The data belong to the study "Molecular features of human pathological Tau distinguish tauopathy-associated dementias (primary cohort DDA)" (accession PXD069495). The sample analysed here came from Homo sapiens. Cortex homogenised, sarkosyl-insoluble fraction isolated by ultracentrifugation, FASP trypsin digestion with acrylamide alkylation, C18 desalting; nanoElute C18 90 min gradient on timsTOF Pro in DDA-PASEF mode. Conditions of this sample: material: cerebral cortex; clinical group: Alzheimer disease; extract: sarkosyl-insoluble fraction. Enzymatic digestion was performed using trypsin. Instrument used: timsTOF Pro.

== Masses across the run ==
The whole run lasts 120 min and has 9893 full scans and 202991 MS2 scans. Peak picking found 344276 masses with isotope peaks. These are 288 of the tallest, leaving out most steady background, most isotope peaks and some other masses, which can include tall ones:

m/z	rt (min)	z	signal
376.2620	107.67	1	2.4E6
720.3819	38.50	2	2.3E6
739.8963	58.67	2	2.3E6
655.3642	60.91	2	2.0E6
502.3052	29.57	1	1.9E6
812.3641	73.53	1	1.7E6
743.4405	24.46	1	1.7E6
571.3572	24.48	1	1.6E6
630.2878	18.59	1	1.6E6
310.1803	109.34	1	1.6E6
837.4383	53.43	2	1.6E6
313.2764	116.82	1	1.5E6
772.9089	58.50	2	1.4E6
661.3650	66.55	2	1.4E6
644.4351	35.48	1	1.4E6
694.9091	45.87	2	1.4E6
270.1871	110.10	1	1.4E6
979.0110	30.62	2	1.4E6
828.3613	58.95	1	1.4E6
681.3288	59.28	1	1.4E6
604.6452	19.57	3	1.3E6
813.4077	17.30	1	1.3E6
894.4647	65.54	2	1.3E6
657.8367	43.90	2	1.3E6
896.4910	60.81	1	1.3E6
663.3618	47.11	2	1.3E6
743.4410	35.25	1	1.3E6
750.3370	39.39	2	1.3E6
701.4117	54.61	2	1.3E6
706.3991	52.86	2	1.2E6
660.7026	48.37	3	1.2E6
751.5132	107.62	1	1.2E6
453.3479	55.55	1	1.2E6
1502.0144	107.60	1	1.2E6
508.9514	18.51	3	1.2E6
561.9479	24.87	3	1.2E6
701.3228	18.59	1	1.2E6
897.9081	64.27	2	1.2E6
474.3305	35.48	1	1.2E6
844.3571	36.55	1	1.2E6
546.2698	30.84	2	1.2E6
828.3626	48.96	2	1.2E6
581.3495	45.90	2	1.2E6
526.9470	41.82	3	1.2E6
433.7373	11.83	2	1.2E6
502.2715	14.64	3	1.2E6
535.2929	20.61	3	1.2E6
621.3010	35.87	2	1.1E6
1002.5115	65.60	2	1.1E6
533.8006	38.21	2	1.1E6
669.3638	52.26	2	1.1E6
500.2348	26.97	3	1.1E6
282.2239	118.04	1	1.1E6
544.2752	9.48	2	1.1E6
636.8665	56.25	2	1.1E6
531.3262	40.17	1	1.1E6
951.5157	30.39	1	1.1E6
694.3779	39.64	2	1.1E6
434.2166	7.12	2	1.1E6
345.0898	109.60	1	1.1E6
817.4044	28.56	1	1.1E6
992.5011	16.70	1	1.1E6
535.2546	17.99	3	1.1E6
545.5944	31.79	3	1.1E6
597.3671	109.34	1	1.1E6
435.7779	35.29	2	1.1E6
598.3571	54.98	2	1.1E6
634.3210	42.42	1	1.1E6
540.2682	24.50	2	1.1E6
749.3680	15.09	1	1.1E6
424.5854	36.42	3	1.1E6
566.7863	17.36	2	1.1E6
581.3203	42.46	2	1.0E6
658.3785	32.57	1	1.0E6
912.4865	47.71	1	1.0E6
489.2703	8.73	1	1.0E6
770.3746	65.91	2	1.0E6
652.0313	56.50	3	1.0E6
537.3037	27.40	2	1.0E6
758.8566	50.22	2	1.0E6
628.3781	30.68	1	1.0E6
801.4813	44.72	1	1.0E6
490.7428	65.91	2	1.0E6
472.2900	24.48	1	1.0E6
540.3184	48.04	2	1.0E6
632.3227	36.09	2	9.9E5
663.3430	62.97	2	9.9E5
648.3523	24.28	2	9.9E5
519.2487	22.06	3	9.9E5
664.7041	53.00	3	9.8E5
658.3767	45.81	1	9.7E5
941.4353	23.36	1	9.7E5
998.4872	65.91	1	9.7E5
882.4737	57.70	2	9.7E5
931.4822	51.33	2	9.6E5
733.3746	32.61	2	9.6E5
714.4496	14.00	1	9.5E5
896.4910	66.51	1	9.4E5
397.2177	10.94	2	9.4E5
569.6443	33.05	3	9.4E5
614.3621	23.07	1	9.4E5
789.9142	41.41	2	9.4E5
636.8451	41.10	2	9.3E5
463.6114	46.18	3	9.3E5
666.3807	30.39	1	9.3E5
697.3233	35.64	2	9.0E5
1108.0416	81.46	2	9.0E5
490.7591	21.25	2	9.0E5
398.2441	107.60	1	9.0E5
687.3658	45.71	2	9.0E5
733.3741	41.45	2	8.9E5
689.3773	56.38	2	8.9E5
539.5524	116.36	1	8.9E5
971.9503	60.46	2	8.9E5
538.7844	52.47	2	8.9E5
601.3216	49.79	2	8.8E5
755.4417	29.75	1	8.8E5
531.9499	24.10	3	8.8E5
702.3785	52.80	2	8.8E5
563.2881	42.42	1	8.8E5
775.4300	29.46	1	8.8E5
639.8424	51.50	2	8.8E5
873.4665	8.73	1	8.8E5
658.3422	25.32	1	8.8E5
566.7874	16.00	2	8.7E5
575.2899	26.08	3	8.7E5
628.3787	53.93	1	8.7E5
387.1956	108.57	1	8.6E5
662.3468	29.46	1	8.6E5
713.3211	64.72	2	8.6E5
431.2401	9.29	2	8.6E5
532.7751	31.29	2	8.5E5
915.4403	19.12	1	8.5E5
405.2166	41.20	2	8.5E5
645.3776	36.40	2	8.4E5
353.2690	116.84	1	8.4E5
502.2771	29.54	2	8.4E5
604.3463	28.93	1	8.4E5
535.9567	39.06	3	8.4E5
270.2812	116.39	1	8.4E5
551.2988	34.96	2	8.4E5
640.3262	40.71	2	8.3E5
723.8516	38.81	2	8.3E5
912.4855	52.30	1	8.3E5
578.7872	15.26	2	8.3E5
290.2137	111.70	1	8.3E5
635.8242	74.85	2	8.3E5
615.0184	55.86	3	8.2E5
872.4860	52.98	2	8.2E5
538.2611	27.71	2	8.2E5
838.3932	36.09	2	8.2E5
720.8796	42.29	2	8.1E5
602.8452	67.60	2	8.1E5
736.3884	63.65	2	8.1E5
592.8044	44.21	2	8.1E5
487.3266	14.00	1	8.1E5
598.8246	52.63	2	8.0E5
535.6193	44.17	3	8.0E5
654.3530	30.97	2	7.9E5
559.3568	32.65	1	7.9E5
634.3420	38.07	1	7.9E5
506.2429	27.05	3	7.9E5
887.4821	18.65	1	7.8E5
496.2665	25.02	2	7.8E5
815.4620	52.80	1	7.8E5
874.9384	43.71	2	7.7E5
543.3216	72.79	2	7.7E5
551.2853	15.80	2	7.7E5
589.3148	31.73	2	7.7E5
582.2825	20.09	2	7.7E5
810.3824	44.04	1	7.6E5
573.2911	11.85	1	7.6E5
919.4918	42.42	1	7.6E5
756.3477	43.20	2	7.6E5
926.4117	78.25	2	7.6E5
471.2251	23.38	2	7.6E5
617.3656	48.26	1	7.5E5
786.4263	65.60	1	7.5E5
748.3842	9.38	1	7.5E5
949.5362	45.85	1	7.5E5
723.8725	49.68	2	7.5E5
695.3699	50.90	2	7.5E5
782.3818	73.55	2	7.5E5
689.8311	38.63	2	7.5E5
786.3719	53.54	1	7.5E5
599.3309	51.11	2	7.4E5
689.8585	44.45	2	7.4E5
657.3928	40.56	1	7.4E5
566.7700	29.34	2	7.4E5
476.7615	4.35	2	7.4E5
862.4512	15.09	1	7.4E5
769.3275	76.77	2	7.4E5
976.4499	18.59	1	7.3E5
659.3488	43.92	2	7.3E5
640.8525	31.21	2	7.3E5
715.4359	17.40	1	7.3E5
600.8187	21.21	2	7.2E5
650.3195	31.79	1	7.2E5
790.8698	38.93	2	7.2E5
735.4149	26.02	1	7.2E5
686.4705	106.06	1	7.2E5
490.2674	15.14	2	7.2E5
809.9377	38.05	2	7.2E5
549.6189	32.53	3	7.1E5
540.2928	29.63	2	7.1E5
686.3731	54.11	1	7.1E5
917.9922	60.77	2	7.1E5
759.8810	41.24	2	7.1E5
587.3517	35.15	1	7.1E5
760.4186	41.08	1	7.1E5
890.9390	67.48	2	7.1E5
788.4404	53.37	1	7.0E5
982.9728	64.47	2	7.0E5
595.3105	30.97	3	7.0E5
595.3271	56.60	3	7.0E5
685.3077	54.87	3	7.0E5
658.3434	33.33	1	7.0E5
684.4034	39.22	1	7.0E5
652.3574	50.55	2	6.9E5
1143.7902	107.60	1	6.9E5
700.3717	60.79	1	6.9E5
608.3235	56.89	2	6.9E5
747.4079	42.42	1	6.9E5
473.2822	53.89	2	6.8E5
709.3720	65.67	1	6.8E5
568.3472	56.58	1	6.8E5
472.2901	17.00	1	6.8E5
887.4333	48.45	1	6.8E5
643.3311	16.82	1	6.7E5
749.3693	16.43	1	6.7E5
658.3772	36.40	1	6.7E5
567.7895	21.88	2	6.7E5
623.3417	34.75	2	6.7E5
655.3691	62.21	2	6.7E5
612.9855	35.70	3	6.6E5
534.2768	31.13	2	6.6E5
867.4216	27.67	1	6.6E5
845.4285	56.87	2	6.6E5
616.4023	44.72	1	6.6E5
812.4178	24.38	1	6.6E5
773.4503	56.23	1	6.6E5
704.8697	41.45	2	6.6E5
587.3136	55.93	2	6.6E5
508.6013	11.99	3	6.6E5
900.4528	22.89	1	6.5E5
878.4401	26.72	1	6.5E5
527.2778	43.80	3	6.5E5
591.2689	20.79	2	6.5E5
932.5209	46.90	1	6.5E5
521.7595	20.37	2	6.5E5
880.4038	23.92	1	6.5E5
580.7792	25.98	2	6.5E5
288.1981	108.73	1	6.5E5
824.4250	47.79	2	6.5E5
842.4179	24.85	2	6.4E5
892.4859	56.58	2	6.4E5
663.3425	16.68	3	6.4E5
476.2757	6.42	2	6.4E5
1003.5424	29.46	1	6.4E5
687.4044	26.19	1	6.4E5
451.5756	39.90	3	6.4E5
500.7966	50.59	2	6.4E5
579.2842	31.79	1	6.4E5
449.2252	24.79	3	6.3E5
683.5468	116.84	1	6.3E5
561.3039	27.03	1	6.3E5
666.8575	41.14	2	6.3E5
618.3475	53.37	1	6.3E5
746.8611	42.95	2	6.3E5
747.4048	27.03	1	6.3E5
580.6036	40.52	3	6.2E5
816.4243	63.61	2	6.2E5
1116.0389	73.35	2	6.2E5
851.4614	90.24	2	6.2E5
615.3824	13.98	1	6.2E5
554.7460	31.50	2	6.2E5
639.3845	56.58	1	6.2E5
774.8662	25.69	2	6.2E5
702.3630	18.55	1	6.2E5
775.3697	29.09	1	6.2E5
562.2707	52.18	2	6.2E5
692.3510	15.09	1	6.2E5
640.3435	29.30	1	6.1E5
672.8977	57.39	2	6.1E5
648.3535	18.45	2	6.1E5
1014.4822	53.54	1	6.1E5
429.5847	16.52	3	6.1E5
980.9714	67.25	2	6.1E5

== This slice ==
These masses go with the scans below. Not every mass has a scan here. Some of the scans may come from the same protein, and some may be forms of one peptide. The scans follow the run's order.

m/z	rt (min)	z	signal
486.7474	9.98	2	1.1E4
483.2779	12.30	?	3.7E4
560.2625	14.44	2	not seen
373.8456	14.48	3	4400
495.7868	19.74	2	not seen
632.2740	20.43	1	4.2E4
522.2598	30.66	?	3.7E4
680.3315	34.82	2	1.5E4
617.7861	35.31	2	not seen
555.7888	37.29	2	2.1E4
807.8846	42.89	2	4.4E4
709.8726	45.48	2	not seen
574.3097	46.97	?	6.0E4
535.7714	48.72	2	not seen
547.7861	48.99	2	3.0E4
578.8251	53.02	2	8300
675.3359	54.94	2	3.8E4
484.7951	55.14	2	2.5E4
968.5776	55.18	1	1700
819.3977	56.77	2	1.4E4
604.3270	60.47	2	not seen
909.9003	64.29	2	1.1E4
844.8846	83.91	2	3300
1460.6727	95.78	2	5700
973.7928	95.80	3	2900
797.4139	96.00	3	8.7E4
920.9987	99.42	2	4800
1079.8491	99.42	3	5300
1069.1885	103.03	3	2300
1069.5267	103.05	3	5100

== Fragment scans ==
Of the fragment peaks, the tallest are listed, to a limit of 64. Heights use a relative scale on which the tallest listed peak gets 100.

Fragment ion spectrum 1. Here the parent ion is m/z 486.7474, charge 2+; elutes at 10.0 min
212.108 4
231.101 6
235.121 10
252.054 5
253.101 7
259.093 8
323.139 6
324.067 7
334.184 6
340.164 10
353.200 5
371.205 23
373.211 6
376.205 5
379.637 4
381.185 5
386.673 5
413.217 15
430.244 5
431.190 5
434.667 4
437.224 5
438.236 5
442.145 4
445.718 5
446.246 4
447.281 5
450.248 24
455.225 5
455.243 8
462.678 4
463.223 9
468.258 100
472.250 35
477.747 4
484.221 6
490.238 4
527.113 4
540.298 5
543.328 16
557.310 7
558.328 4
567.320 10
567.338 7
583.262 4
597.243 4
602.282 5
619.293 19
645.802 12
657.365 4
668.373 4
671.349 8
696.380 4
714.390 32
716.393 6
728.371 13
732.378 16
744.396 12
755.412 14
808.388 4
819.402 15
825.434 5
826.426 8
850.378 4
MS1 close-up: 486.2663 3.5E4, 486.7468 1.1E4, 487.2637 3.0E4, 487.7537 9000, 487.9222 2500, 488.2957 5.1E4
Putative peptide: EEFVPHSK 95%
Fragment matches: [(371.205, "y3"), (468.258, "y4"), (567.320, "y5"), (714.390, "y6"), (259.093, "b2"), (602.282, "b5"), (353.200, "y3-H2O"), (450.248, "y4-H2O"), (696.380, "y6-H2O"), (825.434, "y7-H2O"), (413.217, "y7-H2O²⁺"), (231.101, "a2")]

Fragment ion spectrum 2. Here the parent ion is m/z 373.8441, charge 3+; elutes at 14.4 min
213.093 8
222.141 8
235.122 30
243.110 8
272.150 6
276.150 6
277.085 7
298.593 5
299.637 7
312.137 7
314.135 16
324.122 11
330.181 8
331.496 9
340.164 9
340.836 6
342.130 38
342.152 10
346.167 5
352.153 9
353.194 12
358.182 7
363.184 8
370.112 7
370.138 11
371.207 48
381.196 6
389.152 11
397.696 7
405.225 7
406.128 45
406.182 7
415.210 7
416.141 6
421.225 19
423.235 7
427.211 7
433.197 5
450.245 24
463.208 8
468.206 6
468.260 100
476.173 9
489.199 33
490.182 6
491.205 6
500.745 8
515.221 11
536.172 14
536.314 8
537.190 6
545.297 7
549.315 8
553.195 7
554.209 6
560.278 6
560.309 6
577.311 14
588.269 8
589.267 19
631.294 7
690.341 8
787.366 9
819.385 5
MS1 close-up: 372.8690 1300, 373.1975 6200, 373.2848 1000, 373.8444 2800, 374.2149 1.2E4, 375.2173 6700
Compared with scan 1, this peptide measures about 147.03 Da heavier. Shared peaks include scan 1's y3 and y4. Shifted by that mass: that scan's b2 to 406.128 (b3 here).
Putative peptide: M[+15.9949]EEFVPHSK 98%
Fragment matches: [(371.207, "y3"), (468.260, "y4"), (277.085, "b2"), (406.128, "b3"), (553.195, "b4"), (353.194, "y3-H2O"), (450.245, "y4-H2O"), (549.315, "y5-H2O"), (342.130, "b3-CH4SO"), (489.199, "b4-CH4SO"), (588.269, "b5-CH4SO")]

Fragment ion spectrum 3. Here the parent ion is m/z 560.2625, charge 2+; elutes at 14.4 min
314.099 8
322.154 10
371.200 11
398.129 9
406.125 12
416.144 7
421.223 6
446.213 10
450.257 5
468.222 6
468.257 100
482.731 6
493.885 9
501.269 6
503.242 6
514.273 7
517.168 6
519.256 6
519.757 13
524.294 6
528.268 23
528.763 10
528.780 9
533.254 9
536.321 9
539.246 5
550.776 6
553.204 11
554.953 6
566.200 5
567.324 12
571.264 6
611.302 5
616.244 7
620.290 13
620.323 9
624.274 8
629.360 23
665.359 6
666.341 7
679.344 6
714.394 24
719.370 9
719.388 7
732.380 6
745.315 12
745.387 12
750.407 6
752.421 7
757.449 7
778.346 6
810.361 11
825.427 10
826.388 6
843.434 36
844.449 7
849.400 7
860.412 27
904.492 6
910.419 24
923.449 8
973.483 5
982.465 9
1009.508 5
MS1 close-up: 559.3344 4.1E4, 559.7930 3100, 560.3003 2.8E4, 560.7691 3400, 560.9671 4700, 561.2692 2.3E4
Same neutral mass as scan 2, at another charge and at about the same time. The peaks in common include scan 2's b3, b4, y3 and y4.
Putative peptide: M[+15.9949]EEFVPHSK 99%
Fragment matches: [(371.200, "y3"), (468.257, "y4"), (567.324, "y5"), (714.394, "y6"), (843.434, "y7"), (406.125, "b3"), (553.204, "b4"), (825.427, "y7-H2O")]

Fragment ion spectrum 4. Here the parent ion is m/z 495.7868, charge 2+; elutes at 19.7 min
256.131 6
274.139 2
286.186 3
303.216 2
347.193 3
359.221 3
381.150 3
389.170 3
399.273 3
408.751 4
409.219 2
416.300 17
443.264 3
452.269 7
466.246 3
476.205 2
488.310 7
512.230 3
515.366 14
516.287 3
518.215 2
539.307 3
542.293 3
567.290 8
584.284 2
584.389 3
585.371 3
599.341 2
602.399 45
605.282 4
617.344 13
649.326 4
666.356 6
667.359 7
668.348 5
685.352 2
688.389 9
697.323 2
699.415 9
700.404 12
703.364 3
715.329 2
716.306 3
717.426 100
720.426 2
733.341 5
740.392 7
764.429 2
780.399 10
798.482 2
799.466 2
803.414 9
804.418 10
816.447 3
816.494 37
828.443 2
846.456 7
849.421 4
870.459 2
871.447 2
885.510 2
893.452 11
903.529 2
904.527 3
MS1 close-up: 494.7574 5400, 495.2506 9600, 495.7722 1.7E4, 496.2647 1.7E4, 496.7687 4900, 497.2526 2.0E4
Putative peptide: SSVDSVLKR 99%
Fragment matches: [(303.216, "y2"), (416.300, "y3"), (515.366, "y4"), (602.399, "y5"), (717.426, "y6"), (359.221, "y6²⁺"), (816.494, "y7"), (408.751, "y7²⁺"), (903.529, "y8"), (452.269, "y8²⁺"), (274.139, "b3"), (389.170, "b4"), (476.205, "b5"), (816.447, "b8"), (286.186, "y2-NH3"), (399.273, "y3-NH3"), (584.389, "y5-H2O"), (585.371, "y5-NH3"), (699.415, "y6-H2O"), (700.404, "y6-NH3"), (798.482, "y7-H2O"), (799.466, "y7-NH3"), (885.510, "y8-H2O"), (443.264, "y8-H2O²⁺"), (256.131, "b3-H2O"), (904.527, "y8+i")]

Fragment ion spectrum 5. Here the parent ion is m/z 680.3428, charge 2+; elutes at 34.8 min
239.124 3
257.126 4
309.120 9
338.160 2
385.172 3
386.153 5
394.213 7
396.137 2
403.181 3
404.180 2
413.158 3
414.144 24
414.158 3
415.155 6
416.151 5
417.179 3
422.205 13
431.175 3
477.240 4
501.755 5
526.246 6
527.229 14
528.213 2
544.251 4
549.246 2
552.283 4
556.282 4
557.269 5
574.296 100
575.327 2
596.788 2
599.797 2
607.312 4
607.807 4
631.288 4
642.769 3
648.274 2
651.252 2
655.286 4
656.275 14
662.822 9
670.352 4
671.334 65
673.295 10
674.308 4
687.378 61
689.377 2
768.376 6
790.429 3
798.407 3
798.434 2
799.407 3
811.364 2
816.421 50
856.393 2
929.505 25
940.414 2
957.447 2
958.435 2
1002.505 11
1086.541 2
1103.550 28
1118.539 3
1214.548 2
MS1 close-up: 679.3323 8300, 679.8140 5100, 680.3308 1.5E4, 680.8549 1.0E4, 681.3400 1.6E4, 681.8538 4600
Putative peptide: QQC[+71.0371]LELPSQSR 99%
Fragment matches: [(477.240, "y4"), (574.296, "y5"), (687.378, "y6"), (816.421, "y7"), (929.505, "y8"), (1103.550, "y9"), (552.283, "y9²⁺"), (257.126, "b2"), (431.175, "b3"), (544.251, "b4"), (673.295, "b5"), (556.282, "y5-H2O"), (557.269, "y5-NH3"), (670.352, "y6-NH3"), (798.407, "y7-H2O"), (799.407, "y7-NH3"), (1086.541, "y9-NH3"), (607.312, "y10-H2O²⁺"), (607.807, "y10-NH3²⁺"), (413.158, "b3-H2O"), (414.144, "b3-NH3"), (526.246, "b4-H2O"), (527.229, "b4-NH3"), (655.286, "b5-H2O"), (656.275, "b5-NH3"), (768.376, "b6-H2O"), (403.181, "a3"), (671.334, "parent-H2O²⁺"), (417.179, "internal-C[+71.0371]LE")]

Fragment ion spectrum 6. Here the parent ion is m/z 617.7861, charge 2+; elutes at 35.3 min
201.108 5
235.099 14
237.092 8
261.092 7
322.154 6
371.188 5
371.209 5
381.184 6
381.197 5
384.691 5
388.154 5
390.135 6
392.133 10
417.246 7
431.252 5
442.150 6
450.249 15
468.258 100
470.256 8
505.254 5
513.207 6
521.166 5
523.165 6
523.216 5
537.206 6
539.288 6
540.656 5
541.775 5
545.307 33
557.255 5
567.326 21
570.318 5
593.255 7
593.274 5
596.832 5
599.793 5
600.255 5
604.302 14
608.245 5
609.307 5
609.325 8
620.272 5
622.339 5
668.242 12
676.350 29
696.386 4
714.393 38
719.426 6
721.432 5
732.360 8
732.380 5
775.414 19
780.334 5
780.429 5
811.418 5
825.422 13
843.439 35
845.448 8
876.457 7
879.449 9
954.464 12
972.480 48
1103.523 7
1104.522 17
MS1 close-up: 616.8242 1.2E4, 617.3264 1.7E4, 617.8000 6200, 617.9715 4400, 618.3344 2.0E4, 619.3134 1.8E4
Against scan 1, the neutral mass is about 262.08 Da heavier. The peaks in common include that scan's y3, y4, y5 and y6.
Putative peptide: MMEEFVPHSK 99%
Fragment matches: [(371.209, "y3"), (468.258, "y4"), (567.326, "y5"), (714.393, "y6"), (843.439, "y7"), (972.480, "y8"), (1103.523, "y9"), (392.133, "b3"), (668.242, "b5"), (450.249, "y4-H2O"), (696.386, "y6-H2O"), (825.422, "y7-H2O"), (954.464, "y8-H2O"), (261.092, "internal-ME"), (322.154, "internal-PHS"), (390.135, "internal-MEE"), (537.206, "internal-MEEF")]

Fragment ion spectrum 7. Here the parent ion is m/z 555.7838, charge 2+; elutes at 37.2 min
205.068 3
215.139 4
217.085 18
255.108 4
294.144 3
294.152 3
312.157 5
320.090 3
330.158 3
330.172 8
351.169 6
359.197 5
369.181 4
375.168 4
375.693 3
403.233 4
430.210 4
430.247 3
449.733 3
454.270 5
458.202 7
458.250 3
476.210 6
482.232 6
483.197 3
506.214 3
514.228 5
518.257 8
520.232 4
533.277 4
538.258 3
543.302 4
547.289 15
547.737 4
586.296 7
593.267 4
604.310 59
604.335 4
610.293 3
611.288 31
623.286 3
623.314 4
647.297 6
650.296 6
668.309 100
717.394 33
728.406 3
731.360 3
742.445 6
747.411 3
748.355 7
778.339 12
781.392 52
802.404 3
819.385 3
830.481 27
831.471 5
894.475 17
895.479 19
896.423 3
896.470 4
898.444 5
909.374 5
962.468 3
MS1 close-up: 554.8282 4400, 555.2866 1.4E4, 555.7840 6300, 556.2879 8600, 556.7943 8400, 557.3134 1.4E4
Putative peptide: SELLGPYGM[+15.9949]K 99%
Fragment matches: [(294.152, "y2"), (351.169, "y3"), (514.228, "y4"), (611.288, "y5"), (668.309, "y6"), (781.392, "y7"), (894.475, "y8"), (217.085, "b2"), (330.172, "b3"), (547.289, "y5-CH4SO"), (604.310, "y6-CH4SO"), (717.394, "y7-CH4SO"), (830.481, "y8-CH4SO"), (312.157, "b3-H2O"), (375.168, "internal-GPYG"), (895.479, "y8+i")]

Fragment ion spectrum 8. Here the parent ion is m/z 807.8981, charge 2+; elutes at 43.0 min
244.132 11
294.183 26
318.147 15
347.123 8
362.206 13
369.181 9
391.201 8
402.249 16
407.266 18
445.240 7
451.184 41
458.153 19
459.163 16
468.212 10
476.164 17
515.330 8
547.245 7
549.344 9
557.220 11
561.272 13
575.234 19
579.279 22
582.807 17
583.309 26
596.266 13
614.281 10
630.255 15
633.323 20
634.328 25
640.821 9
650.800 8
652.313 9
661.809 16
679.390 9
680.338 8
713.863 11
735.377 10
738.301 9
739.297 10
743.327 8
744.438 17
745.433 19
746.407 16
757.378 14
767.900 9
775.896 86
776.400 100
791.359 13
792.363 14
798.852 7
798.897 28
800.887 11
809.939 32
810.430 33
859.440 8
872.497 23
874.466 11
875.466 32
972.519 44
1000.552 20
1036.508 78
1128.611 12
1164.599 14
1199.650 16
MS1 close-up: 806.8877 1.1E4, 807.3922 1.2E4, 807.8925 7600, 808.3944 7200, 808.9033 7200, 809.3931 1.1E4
Putative peptide: TSFDKPDQM[+15.9949]AALFK 99%
Fragment matches: [(294.183, "y2"), (407.266, "y3"), (549.344, "y5"), (1036.508, "y9"), (1164.599, "y10"), (582.807, "y10²⁺"), (713.863, "y12²⁺"), (757.378, "y13²⁺"), (451.184, "b4"), (579.279, "b5"), (791.359, "b7"), (875.466, "y8-CH4SO"), (972.519, "y9-CH4SO"), (318.147, "b3-H2O"), (561.272, "b5-H2O"), (652.313, "b12-H2O²⁺"), (775.896, "parent-CH4SO²⁺"), (798.897, "parent-H2O²⁺"), (391.201, "internal-FDK"), (630.255, "internal-PDQM[+15.9949]AA"), (776.400, "parent-CH4SO²⁺+i")]
Likely also present: SGDSEVYQLGDVSQK (2+), giving b4 347.123, y3 362.206, b5 476.164, b6 575.234, y6 633.323, b7 738.301, y7 746.407, y8 874.466

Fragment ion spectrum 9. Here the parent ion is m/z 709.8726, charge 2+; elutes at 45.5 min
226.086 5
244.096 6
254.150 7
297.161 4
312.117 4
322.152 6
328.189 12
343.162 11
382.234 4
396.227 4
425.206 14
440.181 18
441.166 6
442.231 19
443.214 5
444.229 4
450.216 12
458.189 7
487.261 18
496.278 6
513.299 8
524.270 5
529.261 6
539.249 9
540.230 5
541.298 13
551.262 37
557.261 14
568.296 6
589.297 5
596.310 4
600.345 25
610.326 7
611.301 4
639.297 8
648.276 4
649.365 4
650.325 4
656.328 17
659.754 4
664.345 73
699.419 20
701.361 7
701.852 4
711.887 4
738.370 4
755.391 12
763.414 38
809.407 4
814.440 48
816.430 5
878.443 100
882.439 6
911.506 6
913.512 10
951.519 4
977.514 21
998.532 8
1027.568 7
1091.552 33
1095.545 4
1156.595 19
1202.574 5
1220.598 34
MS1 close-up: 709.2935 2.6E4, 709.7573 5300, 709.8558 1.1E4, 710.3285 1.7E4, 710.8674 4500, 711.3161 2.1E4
Putative peptide: VVENVDVLTQM[+15.9949]R 99%
Fragment matches: [(322.152, "y2"), (450.216, "y3"), (551.262, "y4"), (664.345, "y5"), (763.414, "y6"), (878.443, "y7"), (977.514, "y8"), (1091.552, "y9"), (1220.598, "y10"), (328.189, "b3"), (442.231, "b4"), (541.298, "b5"), (656.328, "b6"), (755.391, "b7"), (487.261, "y4-CH4SO"), (600.345, "y5-CH4SO"), (699.419, "y6-CH4SO"), (814.440, "y7-CH4SO"), (913.512, "y8-CH4SO"), (1156.595, "y10-CH4SO"), (1202.574, "y10-H2O"), (425.206, "b4-NH3"), (524.270, "b5-NH3"), (639.297, "b6-NH3"), (738.370, "b7-NH3"), (951.519, "b9-H2O"), (701.361, "parent-NH3²⁺"), (343.162, "internal-VEN"), (458.189, "internal-ENVD")]

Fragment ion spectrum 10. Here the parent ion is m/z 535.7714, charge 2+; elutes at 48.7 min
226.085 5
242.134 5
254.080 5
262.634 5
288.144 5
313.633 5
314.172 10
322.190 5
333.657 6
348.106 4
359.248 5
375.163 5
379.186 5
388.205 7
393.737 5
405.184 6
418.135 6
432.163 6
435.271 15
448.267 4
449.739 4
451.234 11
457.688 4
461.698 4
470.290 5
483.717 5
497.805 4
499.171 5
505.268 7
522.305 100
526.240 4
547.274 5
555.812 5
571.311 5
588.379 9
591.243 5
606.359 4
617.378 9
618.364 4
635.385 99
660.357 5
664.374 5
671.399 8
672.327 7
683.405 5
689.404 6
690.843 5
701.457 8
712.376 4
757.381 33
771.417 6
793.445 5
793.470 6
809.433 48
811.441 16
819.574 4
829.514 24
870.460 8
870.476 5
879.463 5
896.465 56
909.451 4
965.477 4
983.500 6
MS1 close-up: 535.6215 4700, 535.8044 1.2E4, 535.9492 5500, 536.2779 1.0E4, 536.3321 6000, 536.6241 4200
Putative peptide: SSSC[+71.0371]LSLFR 99%
Fragment matches: [(322.190, "y2"), (435.271, "y3"), (522.305, "y4"), (635.385, "y5"), (809.433, "y6"), (896.465, "y7"), (983.500, "y8"), (505.268, "y4-NH3"), (617.378, "y5-H2O"), (618.364, "y5-NH3"), (965.477, "y8-H2O"), (418.135, "b4-H2O")]

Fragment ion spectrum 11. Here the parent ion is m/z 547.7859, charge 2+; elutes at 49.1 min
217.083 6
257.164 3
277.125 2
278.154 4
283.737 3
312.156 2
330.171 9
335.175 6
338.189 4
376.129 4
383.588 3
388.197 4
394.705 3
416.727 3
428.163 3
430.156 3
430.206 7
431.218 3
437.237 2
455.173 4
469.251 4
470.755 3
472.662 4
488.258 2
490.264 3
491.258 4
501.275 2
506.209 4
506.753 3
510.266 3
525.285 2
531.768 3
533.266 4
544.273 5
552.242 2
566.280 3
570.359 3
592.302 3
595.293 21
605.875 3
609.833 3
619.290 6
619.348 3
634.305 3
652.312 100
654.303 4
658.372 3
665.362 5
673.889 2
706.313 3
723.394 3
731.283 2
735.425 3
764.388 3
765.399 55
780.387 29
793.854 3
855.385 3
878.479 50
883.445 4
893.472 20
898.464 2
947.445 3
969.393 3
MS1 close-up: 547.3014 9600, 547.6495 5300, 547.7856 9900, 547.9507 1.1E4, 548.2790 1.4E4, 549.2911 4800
Compared with scan 7, this peptide measures about 16.00 Da lighter. Recurring here: scan 7's b2 and b3. Moved by the same mass: scan 7's y2 to 278.154, y3 to 335.175, y5 to 595.293, y6 to 652.312, y7 to 765.399.
Putative peptide: SELLGPYGMK 99%
Fragment matches: [(278.154, "y2"), (335.175, "y3"), (595.293, "y5"), (652.312, "y6"), (765.399, "y7"), (878.479, "y8"), (217.083, "b2"), (330.171, "b3"), (312.156, "b3-H2O")]

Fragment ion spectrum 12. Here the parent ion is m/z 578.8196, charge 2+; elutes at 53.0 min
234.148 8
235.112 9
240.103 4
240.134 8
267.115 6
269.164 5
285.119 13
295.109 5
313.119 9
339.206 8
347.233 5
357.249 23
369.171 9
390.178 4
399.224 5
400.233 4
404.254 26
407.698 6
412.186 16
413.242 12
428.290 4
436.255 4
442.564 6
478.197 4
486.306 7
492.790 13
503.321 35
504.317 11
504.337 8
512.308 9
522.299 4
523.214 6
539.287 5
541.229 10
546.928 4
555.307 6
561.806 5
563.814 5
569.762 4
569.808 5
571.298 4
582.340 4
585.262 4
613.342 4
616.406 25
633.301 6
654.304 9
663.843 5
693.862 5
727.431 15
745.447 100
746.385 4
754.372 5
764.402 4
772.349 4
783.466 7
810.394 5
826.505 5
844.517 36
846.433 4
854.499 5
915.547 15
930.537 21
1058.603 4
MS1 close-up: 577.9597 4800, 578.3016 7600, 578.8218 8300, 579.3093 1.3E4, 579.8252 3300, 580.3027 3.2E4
Putative peptide: DGS[-18.0106]AVEIVGLSK 60%; else D[-18.0106]GSAVEIVGLSK 25%
Fragment matches for the first candidate: [(234.148, "y2"), (347.233, "y3"), (404.254, "y4"), (503.321, "y5"), (616.406, "y6"), (745.447, "y7"), (844.517, "y8"), (915.547, "y9"), (492.790, "y10²⁺"), (313.119, "b4"), (412.186, "b5"), (541.229, "b6"), (654.304, "b7"), (810.394, "b9"), (727.431, "y7-H2O"), (826.505, "y8-H2O"), (295.109, "b4-H2O"), (523.214, "b6-H2O"), (285.119, "a4"), (569.808, "parent-H2O²⁺"), (240.134, "internal-S[-18.0106]AV"), (399.224, "internal-EIVG"), (413.242, "internal-AVEI")]

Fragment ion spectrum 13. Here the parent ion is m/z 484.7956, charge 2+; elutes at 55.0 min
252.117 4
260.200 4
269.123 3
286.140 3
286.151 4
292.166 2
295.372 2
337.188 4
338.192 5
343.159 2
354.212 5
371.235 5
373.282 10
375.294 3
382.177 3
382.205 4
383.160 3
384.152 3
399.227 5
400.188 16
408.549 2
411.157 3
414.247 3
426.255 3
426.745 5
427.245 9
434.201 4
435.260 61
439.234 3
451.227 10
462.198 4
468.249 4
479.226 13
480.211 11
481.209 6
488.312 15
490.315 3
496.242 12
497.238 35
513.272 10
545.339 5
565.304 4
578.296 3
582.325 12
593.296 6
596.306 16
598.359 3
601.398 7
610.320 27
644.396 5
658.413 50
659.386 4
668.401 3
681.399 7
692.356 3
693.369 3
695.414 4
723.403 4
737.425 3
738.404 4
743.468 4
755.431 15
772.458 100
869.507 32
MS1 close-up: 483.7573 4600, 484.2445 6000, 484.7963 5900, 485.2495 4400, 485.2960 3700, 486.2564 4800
Putative peptide: VPNGLDILK 99%
Fragment matches: [(260.200, "y2"), (373.282, "y3"), (488.312, "y4"), (601.398, "y5"), (658.413, "y6"), (772.458, "y7"), (869.507, "y8"), (435.260, "y8²⁺"), (596.306, "b6"), (755.431, "y7-NH3"), (426.255, "y8-H2O²⁺"), (426.745, "y8-NH3²⁺"), (578.296, "b6-H2O"), (692.356, "b7-NH3"), (269.123, "internal-PNG"), (286.140, "internal-GLD"), (399.227, "internal-GLDI"), (400.188, "internal-NGLD"), (497.238, "internal-PNGLD"), (610.320, "internal-PNGLDI")]

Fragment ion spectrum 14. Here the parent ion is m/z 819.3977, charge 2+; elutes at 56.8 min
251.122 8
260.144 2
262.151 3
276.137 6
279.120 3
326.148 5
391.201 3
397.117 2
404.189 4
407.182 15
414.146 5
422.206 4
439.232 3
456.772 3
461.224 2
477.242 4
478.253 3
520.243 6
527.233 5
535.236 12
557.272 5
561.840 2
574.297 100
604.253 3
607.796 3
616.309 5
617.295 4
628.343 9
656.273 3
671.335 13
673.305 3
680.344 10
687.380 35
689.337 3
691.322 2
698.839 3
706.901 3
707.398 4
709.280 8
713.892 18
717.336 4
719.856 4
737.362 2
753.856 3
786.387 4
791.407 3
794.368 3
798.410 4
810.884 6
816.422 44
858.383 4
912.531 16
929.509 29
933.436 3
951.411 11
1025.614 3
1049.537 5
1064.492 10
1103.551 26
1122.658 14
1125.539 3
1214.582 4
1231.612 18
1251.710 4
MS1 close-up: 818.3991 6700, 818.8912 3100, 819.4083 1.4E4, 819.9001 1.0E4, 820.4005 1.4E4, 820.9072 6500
Against scan 5, the neutral mass is about 278.11 Da heavier. The peaks in common include scan 5's y4, y5, y6, y7, y8 and y9. Moved by the same mass: scan 5's b2 to 535.236 (b4 here), b3 to 709.280 (b5 here), b5 to 951.411 (b7 here).
Putative peptide: MFQQC[+71.0371]LELPSQSR 99%
Fragment matches: [(262.151, "y2"), (477.242, "y4"), (574.297, "y5"), (687.380, "y6"), (816.422, "y7"), (929.509, "y8"), (1103.551, "y9"), (1231.612, "y10"), (616.309, "y10²⁺"), (680.344, "y11²⁺"), (279.120, "b2"), (407.182, "b3"), (535.236, "b4"), (709.280, "b5"), (951.411, "b7"), (1064.492, "b8"), (557.272, "y5-NH3"), (798.410, "y7-H2O"), (1214.582, "y10-NH3"), (607.796, "y10-NH3²⁺"), (671.335, "y11-H2O²⁺"), (251.122, "a2"), (810.884, "parent-NH3²⁺"), (276.137, "internal-FQ")]

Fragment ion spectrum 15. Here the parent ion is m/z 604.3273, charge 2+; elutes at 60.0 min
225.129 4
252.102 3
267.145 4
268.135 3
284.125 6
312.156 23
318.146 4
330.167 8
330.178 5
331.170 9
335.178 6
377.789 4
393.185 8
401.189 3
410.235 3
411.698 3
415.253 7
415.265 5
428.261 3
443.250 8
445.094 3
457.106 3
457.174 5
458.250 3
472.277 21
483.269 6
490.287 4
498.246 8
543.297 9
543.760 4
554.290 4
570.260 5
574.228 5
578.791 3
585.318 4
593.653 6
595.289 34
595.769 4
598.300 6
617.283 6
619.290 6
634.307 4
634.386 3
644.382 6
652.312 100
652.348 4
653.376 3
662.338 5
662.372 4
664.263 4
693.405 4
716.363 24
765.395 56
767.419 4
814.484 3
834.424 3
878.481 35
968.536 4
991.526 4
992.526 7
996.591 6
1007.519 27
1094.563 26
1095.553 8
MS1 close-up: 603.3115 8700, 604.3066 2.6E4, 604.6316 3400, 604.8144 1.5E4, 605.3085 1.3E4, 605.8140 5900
Relative to scan 11, the neutral mass is about 113.08 Da heavier. Recurring here: scan 11's y3, y5, y6, y7 and y8. Moved by the same mass: that scan's b2 to 330.167 (b3 here), b3 to 443.250 (b4 here).
Putative peptide: LSELLGPYGMK 99%
Fragment matches: [(335.178, "y3"), (498.246, "y4"), (595.289, "y5"), (652.312, "y6"), (765.395, "y7"), (878.481, "y8"), (1007.519, "y9"), (1094.563, "y10"), (330.167, "b3"), (443.250, "b4"), (318.146, "y3-NH3"), (312.156, "b3-H2O"), (415.253, "a4")]

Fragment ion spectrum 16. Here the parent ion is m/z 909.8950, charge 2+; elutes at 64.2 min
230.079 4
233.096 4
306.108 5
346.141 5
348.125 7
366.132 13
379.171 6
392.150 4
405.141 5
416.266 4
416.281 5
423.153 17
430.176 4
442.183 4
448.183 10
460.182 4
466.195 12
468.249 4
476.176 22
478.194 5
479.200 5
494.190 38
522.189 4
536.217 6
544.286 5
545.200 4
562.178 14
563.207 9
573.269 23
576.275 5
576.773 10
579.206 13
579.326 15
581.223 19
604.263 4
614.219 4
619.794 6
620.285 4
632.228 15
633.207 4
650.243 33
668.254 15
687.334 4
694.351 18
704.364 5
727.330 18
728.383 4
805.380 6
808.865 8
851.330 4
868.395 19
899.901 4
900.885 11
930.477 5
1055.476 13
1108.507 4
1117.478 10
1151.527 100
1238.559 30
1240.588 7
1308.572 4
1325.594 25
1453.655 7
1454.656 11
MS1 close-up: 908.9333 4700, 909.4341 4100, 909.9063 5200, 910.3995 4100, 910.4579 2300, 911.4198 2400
Putative peptide: DSYGASSPWC[+71.0371]DYQLR 99%
Fragment matches: [(416.266, "y3"), (579.326, "y4"), (694.351, "y5"), (868.395, "y6"), (1151.527, "y8"), (576.275, "y8²⁺"), (1238.559, "y9"), (619.794, "y9²⁺"), (1325.594, "y10"), (1453.655, "y12"), (727.330, "y12²⁺"), (808.865, "y13²⁺"), (366.132, "b3"), (423.153, "b4"), (494.190, "b5"), (581.223, "b6"), (668.254, "b7"), (1308.572, "y10-NH3"), (348.125, "b3-H2O"), (405.141, "b4-H2O"), (476.176, "b5-H2O"), (563.207, "b6-H2O"), (650.243, "b7-H2O"), (466.195, "a5"), (900.885, "parent-H2O²⁺"), (1454.656, "y12+i")]

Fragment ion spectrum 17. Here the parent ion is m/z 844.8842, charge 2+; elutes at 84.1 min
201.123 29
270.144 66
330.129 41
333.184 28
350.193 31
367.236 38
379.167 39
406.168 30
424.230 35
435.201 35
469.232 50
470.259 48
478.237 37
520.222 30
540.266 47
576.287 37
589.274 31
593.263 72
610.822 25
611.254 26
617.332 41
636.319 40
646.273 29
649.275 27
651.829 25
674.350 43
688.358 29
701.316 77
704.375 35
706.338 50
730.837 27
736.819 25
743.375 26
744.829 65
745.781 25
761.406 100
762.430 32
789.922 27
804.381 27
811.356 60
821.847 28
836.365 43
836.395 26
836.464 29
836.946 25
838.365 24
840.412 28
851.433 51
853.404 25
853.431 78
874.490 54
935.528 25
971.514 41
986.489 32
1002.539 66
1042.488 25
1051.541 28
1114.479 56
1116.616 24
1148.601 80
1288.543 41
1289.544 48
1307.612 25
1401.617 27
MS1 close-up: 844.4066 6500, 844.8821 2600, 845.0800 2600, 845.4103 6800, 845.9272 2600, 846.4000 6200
Putative peptide: SLSLC[+71.0371]NM[+15.9949]FLDEMAK 99%
Fragment matches: [(478.237, "y4"), (593.263, "y5"), (706.338, "y6"), (853.404, "y7"), (1114.479, "y9"), (1288.543, "y10"), (1401.617, "y11"), (701.316, "y11²⁺"), (744.829, "y12²⁺"), (201.123, "b2"), (836.365, "b7"), (836.395, "y7-NH3"), (270.144, "b3-H2O"), (1289.544, "y10+i")]

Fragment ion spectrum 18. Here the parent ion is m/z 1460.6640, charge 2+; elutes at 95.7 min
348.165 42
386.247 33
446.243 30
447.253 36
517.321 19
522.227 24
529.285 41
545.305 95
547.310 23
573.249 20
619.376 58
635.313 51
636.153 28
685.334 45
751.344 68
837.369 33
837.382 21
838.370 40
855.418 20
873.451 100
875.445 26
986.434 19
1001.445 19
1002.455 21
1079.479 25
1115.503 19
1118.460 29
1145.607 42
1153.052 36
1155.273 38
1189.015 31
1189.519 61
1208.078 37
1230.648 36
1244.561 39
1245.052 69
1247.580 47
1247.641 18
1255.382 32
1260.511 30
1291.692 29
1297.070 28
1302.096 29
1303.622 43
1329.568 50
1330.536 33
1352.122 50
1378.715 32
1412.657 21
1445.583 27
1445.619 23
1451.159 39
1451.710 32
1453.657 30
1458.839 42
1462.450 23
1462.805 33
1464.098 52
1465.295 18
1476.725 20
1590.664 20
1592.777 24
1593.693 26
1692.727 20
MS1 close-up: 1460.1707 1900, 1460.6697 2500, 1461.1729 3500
Putative peptide: AFVNLPTEN[+0.9840]ELTFNAEEYSDISEMR 40%; else AFVNLPTENELTFNAEEYSDISEMR with an M+1 precursor 20%; else AFVNLPTENELTFN[+0.9840]AEEYSDISEMR 10%
Fragment matches for the first candidate: [(522.227, "y4"), (635.313, "y5"), (837.382, "y7"), (1329.568, "y11"), (1590.664, "y13"), (1245.052, "y21²⁺"), (1302.096, "y22²⁺"), (545.305, "b5"), (837.369, "y14-H2O²⁺"), (855.418, "b8-NH3")]

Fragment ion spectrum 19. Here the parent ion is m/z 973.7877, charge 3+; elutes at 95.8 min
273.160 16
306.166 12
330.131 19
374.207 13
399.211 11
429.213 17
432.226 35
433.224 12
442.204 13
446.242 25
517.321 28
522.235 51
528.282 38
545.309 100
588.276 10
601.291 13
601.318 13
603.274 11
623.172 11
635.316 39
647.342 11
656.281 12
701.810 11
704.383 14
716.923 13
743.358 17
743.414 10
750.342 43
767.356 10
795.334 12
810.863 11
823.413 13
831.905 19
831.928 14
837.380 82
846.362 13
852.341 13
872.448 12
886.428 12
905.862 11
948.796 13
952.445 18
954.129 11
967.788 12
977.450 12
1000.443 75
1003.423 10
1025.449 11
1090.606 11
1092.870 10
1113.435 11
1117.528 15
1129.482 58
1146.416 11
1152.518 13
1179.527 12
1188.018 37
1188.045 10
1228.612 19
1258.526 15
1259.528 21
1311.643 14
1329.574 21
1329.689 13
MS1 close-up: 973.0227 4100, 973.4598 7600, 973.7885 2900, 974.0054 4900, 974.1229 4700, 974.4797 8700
Putative peptide: AFVNLPTENELTFNAEEYSDISEMR 99%
Fragment matches: [(522.235, "y4"), (635.316, "y5"), (750.342, "y6"), (837.380, "y7"), (1000.443, "y8"), (1129.482, "y9"), (1258.526, "y10"), (1329.574, "y11"), (846.362, "y14²⁺"), (1188.018, "y20²⁺"), (432.226, "b4"), (545.309, "b5"), (743.414, "b7"), (872.448, "b8"), (1228.612, "b11"), (1329.689, "b12"), (656.281, "y11-H2O²⁺"), (1179.527, "y20-NH3²⁺"), (528.282, "b5-NH3"), (1311.643, "b12-H2O"), (967.788, "parent-H2O³⁺"), (330.131, "internal-AEE"), (1259.528, "y10+i")]

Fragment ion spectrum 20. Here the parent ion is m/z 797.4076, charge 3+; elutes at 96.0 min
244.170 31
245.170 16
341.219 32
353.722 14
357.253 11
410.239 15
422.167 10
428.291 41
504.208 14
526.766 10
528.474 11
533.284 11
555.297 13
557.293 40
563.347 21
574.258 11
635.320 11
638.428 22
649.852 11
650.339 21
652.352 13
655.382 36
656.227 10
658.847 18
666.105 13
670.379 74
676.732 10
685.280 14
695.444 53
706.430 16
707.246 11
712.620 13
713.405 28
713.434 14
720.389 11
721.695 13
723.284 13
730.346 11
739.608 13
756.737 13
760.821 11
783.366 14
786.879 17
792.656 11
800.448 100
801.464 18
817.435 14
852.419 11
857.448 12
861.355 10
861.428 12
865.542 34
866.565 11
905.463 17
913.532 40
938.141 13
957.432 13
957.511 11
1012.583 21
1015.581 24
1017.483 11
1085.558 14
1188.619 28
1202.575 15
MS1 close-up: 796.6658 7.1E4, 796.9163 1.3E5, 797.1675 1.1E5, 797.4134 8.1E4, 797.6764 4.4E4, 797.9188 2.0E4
Putative peptide: NLITDIC[+71.0371]TEQC[+71.0371]TLSDQLLPK 90%
Fragment matches: [(244.170, "y2"), (357.253, "y3"), (800.448, "y7"), (913.532, "y8"), (1188.619, "y10"), (658.847, "y11²⁺"), (721.695, "y18³⁺"), (341.219, "b3"), (557.293, "b5"), (670.379, "b6"), (1202.575, "b10"), (649.852, "y11-H2O²⁺"), (650.339, "y11-NH3²⁺"), (852.419, "y14-NH3²⁺")]

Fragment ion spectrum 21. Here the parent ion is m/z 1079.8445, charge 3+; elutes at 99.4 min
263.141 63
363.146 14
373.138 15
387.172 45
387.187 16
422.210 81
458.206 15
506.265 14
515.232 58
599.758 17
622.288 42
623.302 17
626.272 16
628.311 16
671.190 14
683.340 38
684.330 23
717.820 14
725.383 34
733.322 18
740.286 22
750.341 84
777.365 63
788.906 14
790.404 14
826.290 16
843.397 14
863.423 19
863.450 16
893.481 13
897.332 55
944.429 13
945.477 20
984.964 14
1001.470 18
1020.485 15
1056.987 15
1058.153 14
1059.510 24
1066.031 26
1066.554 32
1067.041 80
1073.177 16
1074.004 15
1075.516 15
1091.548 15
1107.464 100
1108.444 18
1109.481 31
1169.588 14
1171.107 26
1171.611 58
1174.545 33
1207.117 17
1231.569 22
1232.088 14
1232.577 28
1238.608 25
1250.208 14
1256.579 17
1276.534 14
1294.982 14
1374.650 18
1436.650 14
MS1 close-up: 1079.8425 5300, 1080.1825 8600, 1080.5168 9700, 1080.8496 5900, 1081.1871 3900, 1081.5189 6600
Putative peptide: M[+15.9949]YPTDDSAPLPAGTLDQPLFEVIQEAM[+15.9949]QK 90%
Fragment matches: [(422.210, "y3"), (622.288, "y5"), (750.341, "y6"), (863.423, "y7"), (1091.548, "y9"), (1238.608, "y10"), (788.906, "y13²⁺"), (1066.031, "y19²⁺"), (1171.107, "y21²⁺"), (826.290, "b7"), (897.332, "b8"), (1107.464, "b10"), (733.322, "y6-NH3"), (945.477, "y8-NH3"), (387.187, "internal-GTLD"), (1171.611, "y21²⁺+i")]

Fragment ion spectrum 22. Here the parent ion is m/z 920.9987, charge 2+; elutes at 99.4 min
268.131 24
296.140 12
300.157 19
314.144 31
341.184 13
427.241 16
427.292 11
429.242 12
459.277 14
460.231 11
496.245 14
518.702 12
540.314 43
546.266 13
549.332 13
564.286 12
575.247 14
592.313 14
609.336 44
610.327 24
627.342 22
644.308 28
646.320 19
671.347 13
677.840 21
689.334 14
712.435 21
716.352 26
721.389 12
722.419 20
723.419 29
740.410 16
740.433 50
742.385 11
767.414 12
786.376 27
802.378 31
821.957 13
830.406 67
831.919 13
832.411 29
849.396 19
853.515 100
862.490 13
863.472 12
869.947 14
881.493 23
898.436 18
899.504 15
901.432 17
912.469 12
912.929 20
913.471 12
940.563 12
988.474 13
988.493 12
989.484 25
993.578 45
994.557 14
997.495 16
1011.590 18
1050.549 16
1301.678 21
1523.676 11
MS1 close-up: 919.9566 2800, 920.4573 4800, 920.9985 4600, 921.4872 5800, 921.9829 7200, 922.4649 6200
Putative peptide: NAQLLSLISAPSTMLNPA 90%
Fragment matches: [(646.320, "y6"), (830.406, "y8"), (901.432, "y9"), (988.474, "y10"), (1301.678, "y13"), (314.144, "b3"), (540.314, "b5"), (627.342, "b6"), (740.433, "b7"), (853.515, "b8"), (940.563, "b9"), (1011.590, "b10"), (296.140, "b3-H2O"), (609.336, "b6-H2O"), (610.327, "b6-NH3"), (722.419, "b7-H2O"), (993.578, "b10-H2O"), (994.557, "b10-NH3"), (712.435, "a7"), (912.469, "parent-NH3²⁺"), (427.292, "internal-LLSL"), (644.308, "internal-PSTMLN")]

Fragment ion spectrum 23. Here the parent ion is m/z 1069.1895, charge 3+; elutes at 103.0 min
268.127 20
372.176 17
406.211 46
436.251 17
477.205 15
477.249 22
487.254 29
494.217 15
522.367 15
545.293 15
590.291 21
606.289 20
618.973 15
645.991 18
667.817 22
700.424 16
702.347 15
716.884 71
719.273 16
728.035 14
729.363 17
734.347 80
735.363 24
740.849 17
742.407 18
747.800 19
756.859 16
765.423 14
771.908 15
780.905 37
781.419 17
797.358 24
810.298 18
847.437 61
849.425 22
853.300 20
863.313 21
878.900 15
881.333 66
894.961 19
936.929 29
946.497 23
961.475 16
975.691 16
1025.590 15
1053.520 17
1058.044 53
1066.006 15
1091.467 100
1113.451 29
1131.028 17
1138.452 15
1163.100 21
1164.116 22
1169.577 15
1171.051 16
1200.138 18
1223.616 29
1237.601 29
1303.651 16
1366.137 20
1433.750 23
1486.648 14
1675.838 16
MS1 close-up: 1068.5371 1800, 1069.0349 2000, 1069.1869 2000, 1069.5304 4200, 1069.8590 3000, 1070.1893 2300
Putative peptide: MYPTDDSAPLPAGTLDQPLFEVIQEAMQK 90%
Fragment matches: [(406.211, "y3"), (477.249, "y4"), (606.289, "y5"), (734.347, "y6"), (847.437, "y7"), (946.497, "y8"), (716.884, "y12²⁺"), (780.905, "y13²⁺"), (1675.838, "y14"), (894.961, "y15²⁺"), (1058.044, "y19²⁺"), (1163.100, "y21²⁺"), (810.298, "b7"), (881.333, "b8"), (1091.467, "b10"), (771.908, "y13-H2O²⁺"), (863.313, "b8-H2O"), (436.251, "internal-PLPAG"), (487.254, "internal-PLFE")]

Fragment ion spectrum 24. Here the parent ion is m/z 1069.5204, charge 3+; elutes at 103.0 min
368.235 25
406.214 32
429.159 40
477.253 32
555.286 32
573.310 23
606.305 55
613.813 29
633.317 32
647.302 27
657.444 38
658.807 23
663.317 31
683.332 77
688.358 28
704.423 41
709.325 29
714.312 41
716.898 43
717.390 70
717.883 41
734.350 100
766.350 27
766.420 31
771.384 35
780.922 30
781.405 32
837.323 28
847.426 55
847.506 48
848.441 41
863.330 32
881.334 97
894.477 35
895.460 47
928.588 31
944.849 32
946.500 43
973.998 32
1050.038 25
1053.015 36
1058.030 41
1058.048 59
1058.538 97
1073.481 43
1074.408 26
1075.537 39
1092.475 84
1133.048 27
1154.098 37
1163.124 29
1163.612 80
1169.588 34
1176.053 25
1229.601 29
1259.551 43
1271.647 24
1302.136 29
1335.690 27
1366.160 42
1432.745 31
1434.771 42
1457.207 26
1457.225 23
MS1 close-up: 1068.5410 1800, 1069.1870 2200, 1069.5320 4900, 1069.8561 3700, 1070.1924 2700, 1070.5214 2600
Putative peptide: MYPTDDSAPLPAGTLDQPLFEVIQEAMQK with an M+1 precursor 65%; else MYPTDDSAPLPAGTLDQ[+0.9840]PLFEVIQEAMQK 25%
Fragment matches for the first candidate: [(406.214, "y3"), (477.253, "y4"), (734.350, "y6"), (847.426, "y7"), (946.500, "y8"), (1075.537, "y9"), (1335.690, "y11"), (1432.745, "y12"), (780.922, "y13²⁺"), (973.998, "y17²⁺"), (1058.048, "y19²⁺"), (1163.124, "y21²⁺"), (881.334, "b8"), (1259.551, "b12"), (1058.538, "y9-NH3"), (1154.098, "y21-H2O²⁺"), (863.330, "b8-H2O"), (1073.481, "b10-H2O"), (429.159, "internal-PTDD")]

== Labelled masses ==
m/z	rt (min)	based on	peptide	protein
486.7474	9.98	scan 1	EEFVPHSK	NCKAP1
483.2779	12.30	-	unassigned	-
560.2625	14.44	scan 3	M[+15.9949]EEFVPHSK	NCKAP1
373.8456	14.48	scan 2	M[+15.9949]EEFVPHSK	NCKAP1
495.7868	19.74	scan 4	SSVDSVLKR	NCKAP1
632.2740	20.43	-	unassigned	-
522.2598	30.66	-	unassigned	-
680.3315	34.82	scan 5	QQC[+71.0371]LELPSQSR	NCKAP1
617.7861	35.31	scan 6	MMEEFVPHSK	NCKAP1
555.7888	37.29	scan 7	SELLGPYGM[+15.9949]K	NCKAP1
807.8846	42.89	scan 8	TSFDKPDQM[+15.9949]AALFK	NCKAP1
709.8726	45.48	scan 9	VVENVDVLTQM[+15.9949]R	NCKAP1
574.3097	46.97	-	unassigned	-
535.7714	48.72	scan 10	SSSC[+71.0371]LSLFR	NCKAP1
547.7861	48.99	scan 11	SELLGPYGMK	NCKAP1
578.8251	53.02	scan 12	DGS[-18.0106]AVEIVGLSK (site uncertain)	AGL
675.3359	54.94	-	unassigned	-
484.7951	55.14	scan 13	VPNGLDILK	AGL
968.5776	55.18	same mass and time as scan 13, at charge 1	VPNGLDILK	AGL
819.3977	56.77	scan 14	MFQQC[+71.0371]LELPSQSR	NCKAP1
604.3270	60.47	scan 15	LSELLGPYGMK	NCKAP1
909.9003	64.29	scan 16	DSYGASSPWC[+71.0371]DYQLR	AGL
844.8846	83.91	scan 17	SLSLC[+71.0371]NM[+15.9949]FLDEMAK	NCKAP1
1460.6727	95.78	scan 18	AFVNLPTEN[+0.9840]ELTFNAEEYSDISEMR (only a guess)	NCKAP1, if the peptide is right
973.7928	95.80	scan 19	AFVNLPTENELTFNAEEYSDISEMR	NCKAP1
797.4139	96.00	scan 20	NLITDIC[+71.0371]TEQC[+71.0371]TLSDQLLPK	NCKAP1
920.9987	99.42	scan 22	NAQLLSLISAPSTMLNPA	NCKAP1
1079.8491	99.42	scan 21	M[+15.9949]YPTDDSAPLPAGTLDQPLFEVIQEAM[+15.9949]QK	AGL
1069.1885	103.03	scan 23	MYPTDDSAPLPAGTLDQPLFEVIQEAMQK	AGL
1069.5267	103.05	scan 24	MYPTDDSAPLPAGTLDQPLFEVIQEAMQK with an M+1 precursor (uncertain)	AGL

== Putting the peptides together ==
- Scans 1, 2, 3, 4, 5, 6, 7, 8, 9, 10, 11, 14, 15, 17, 19, 20 and 22: 15 peptides of Nck-associated protein 1 (NCKAP1, Q9Y2A7). These scans cover residues 192-201, 226-243, 289-297, 552-564, 595-608, 612-631, 813-837, 839-849, 870-895 and 898-906 of its 1128 residues. Scan 18 may belong here too.
- Scans 12, 13, 16, 21, 23 and 24: 4 peptides of Glycogen debranching enzyme (AGL, P35573). These scans cover residues 1168-1176, 1182-1210, 1280-1291 and 1364-1378 of its 1532 residues.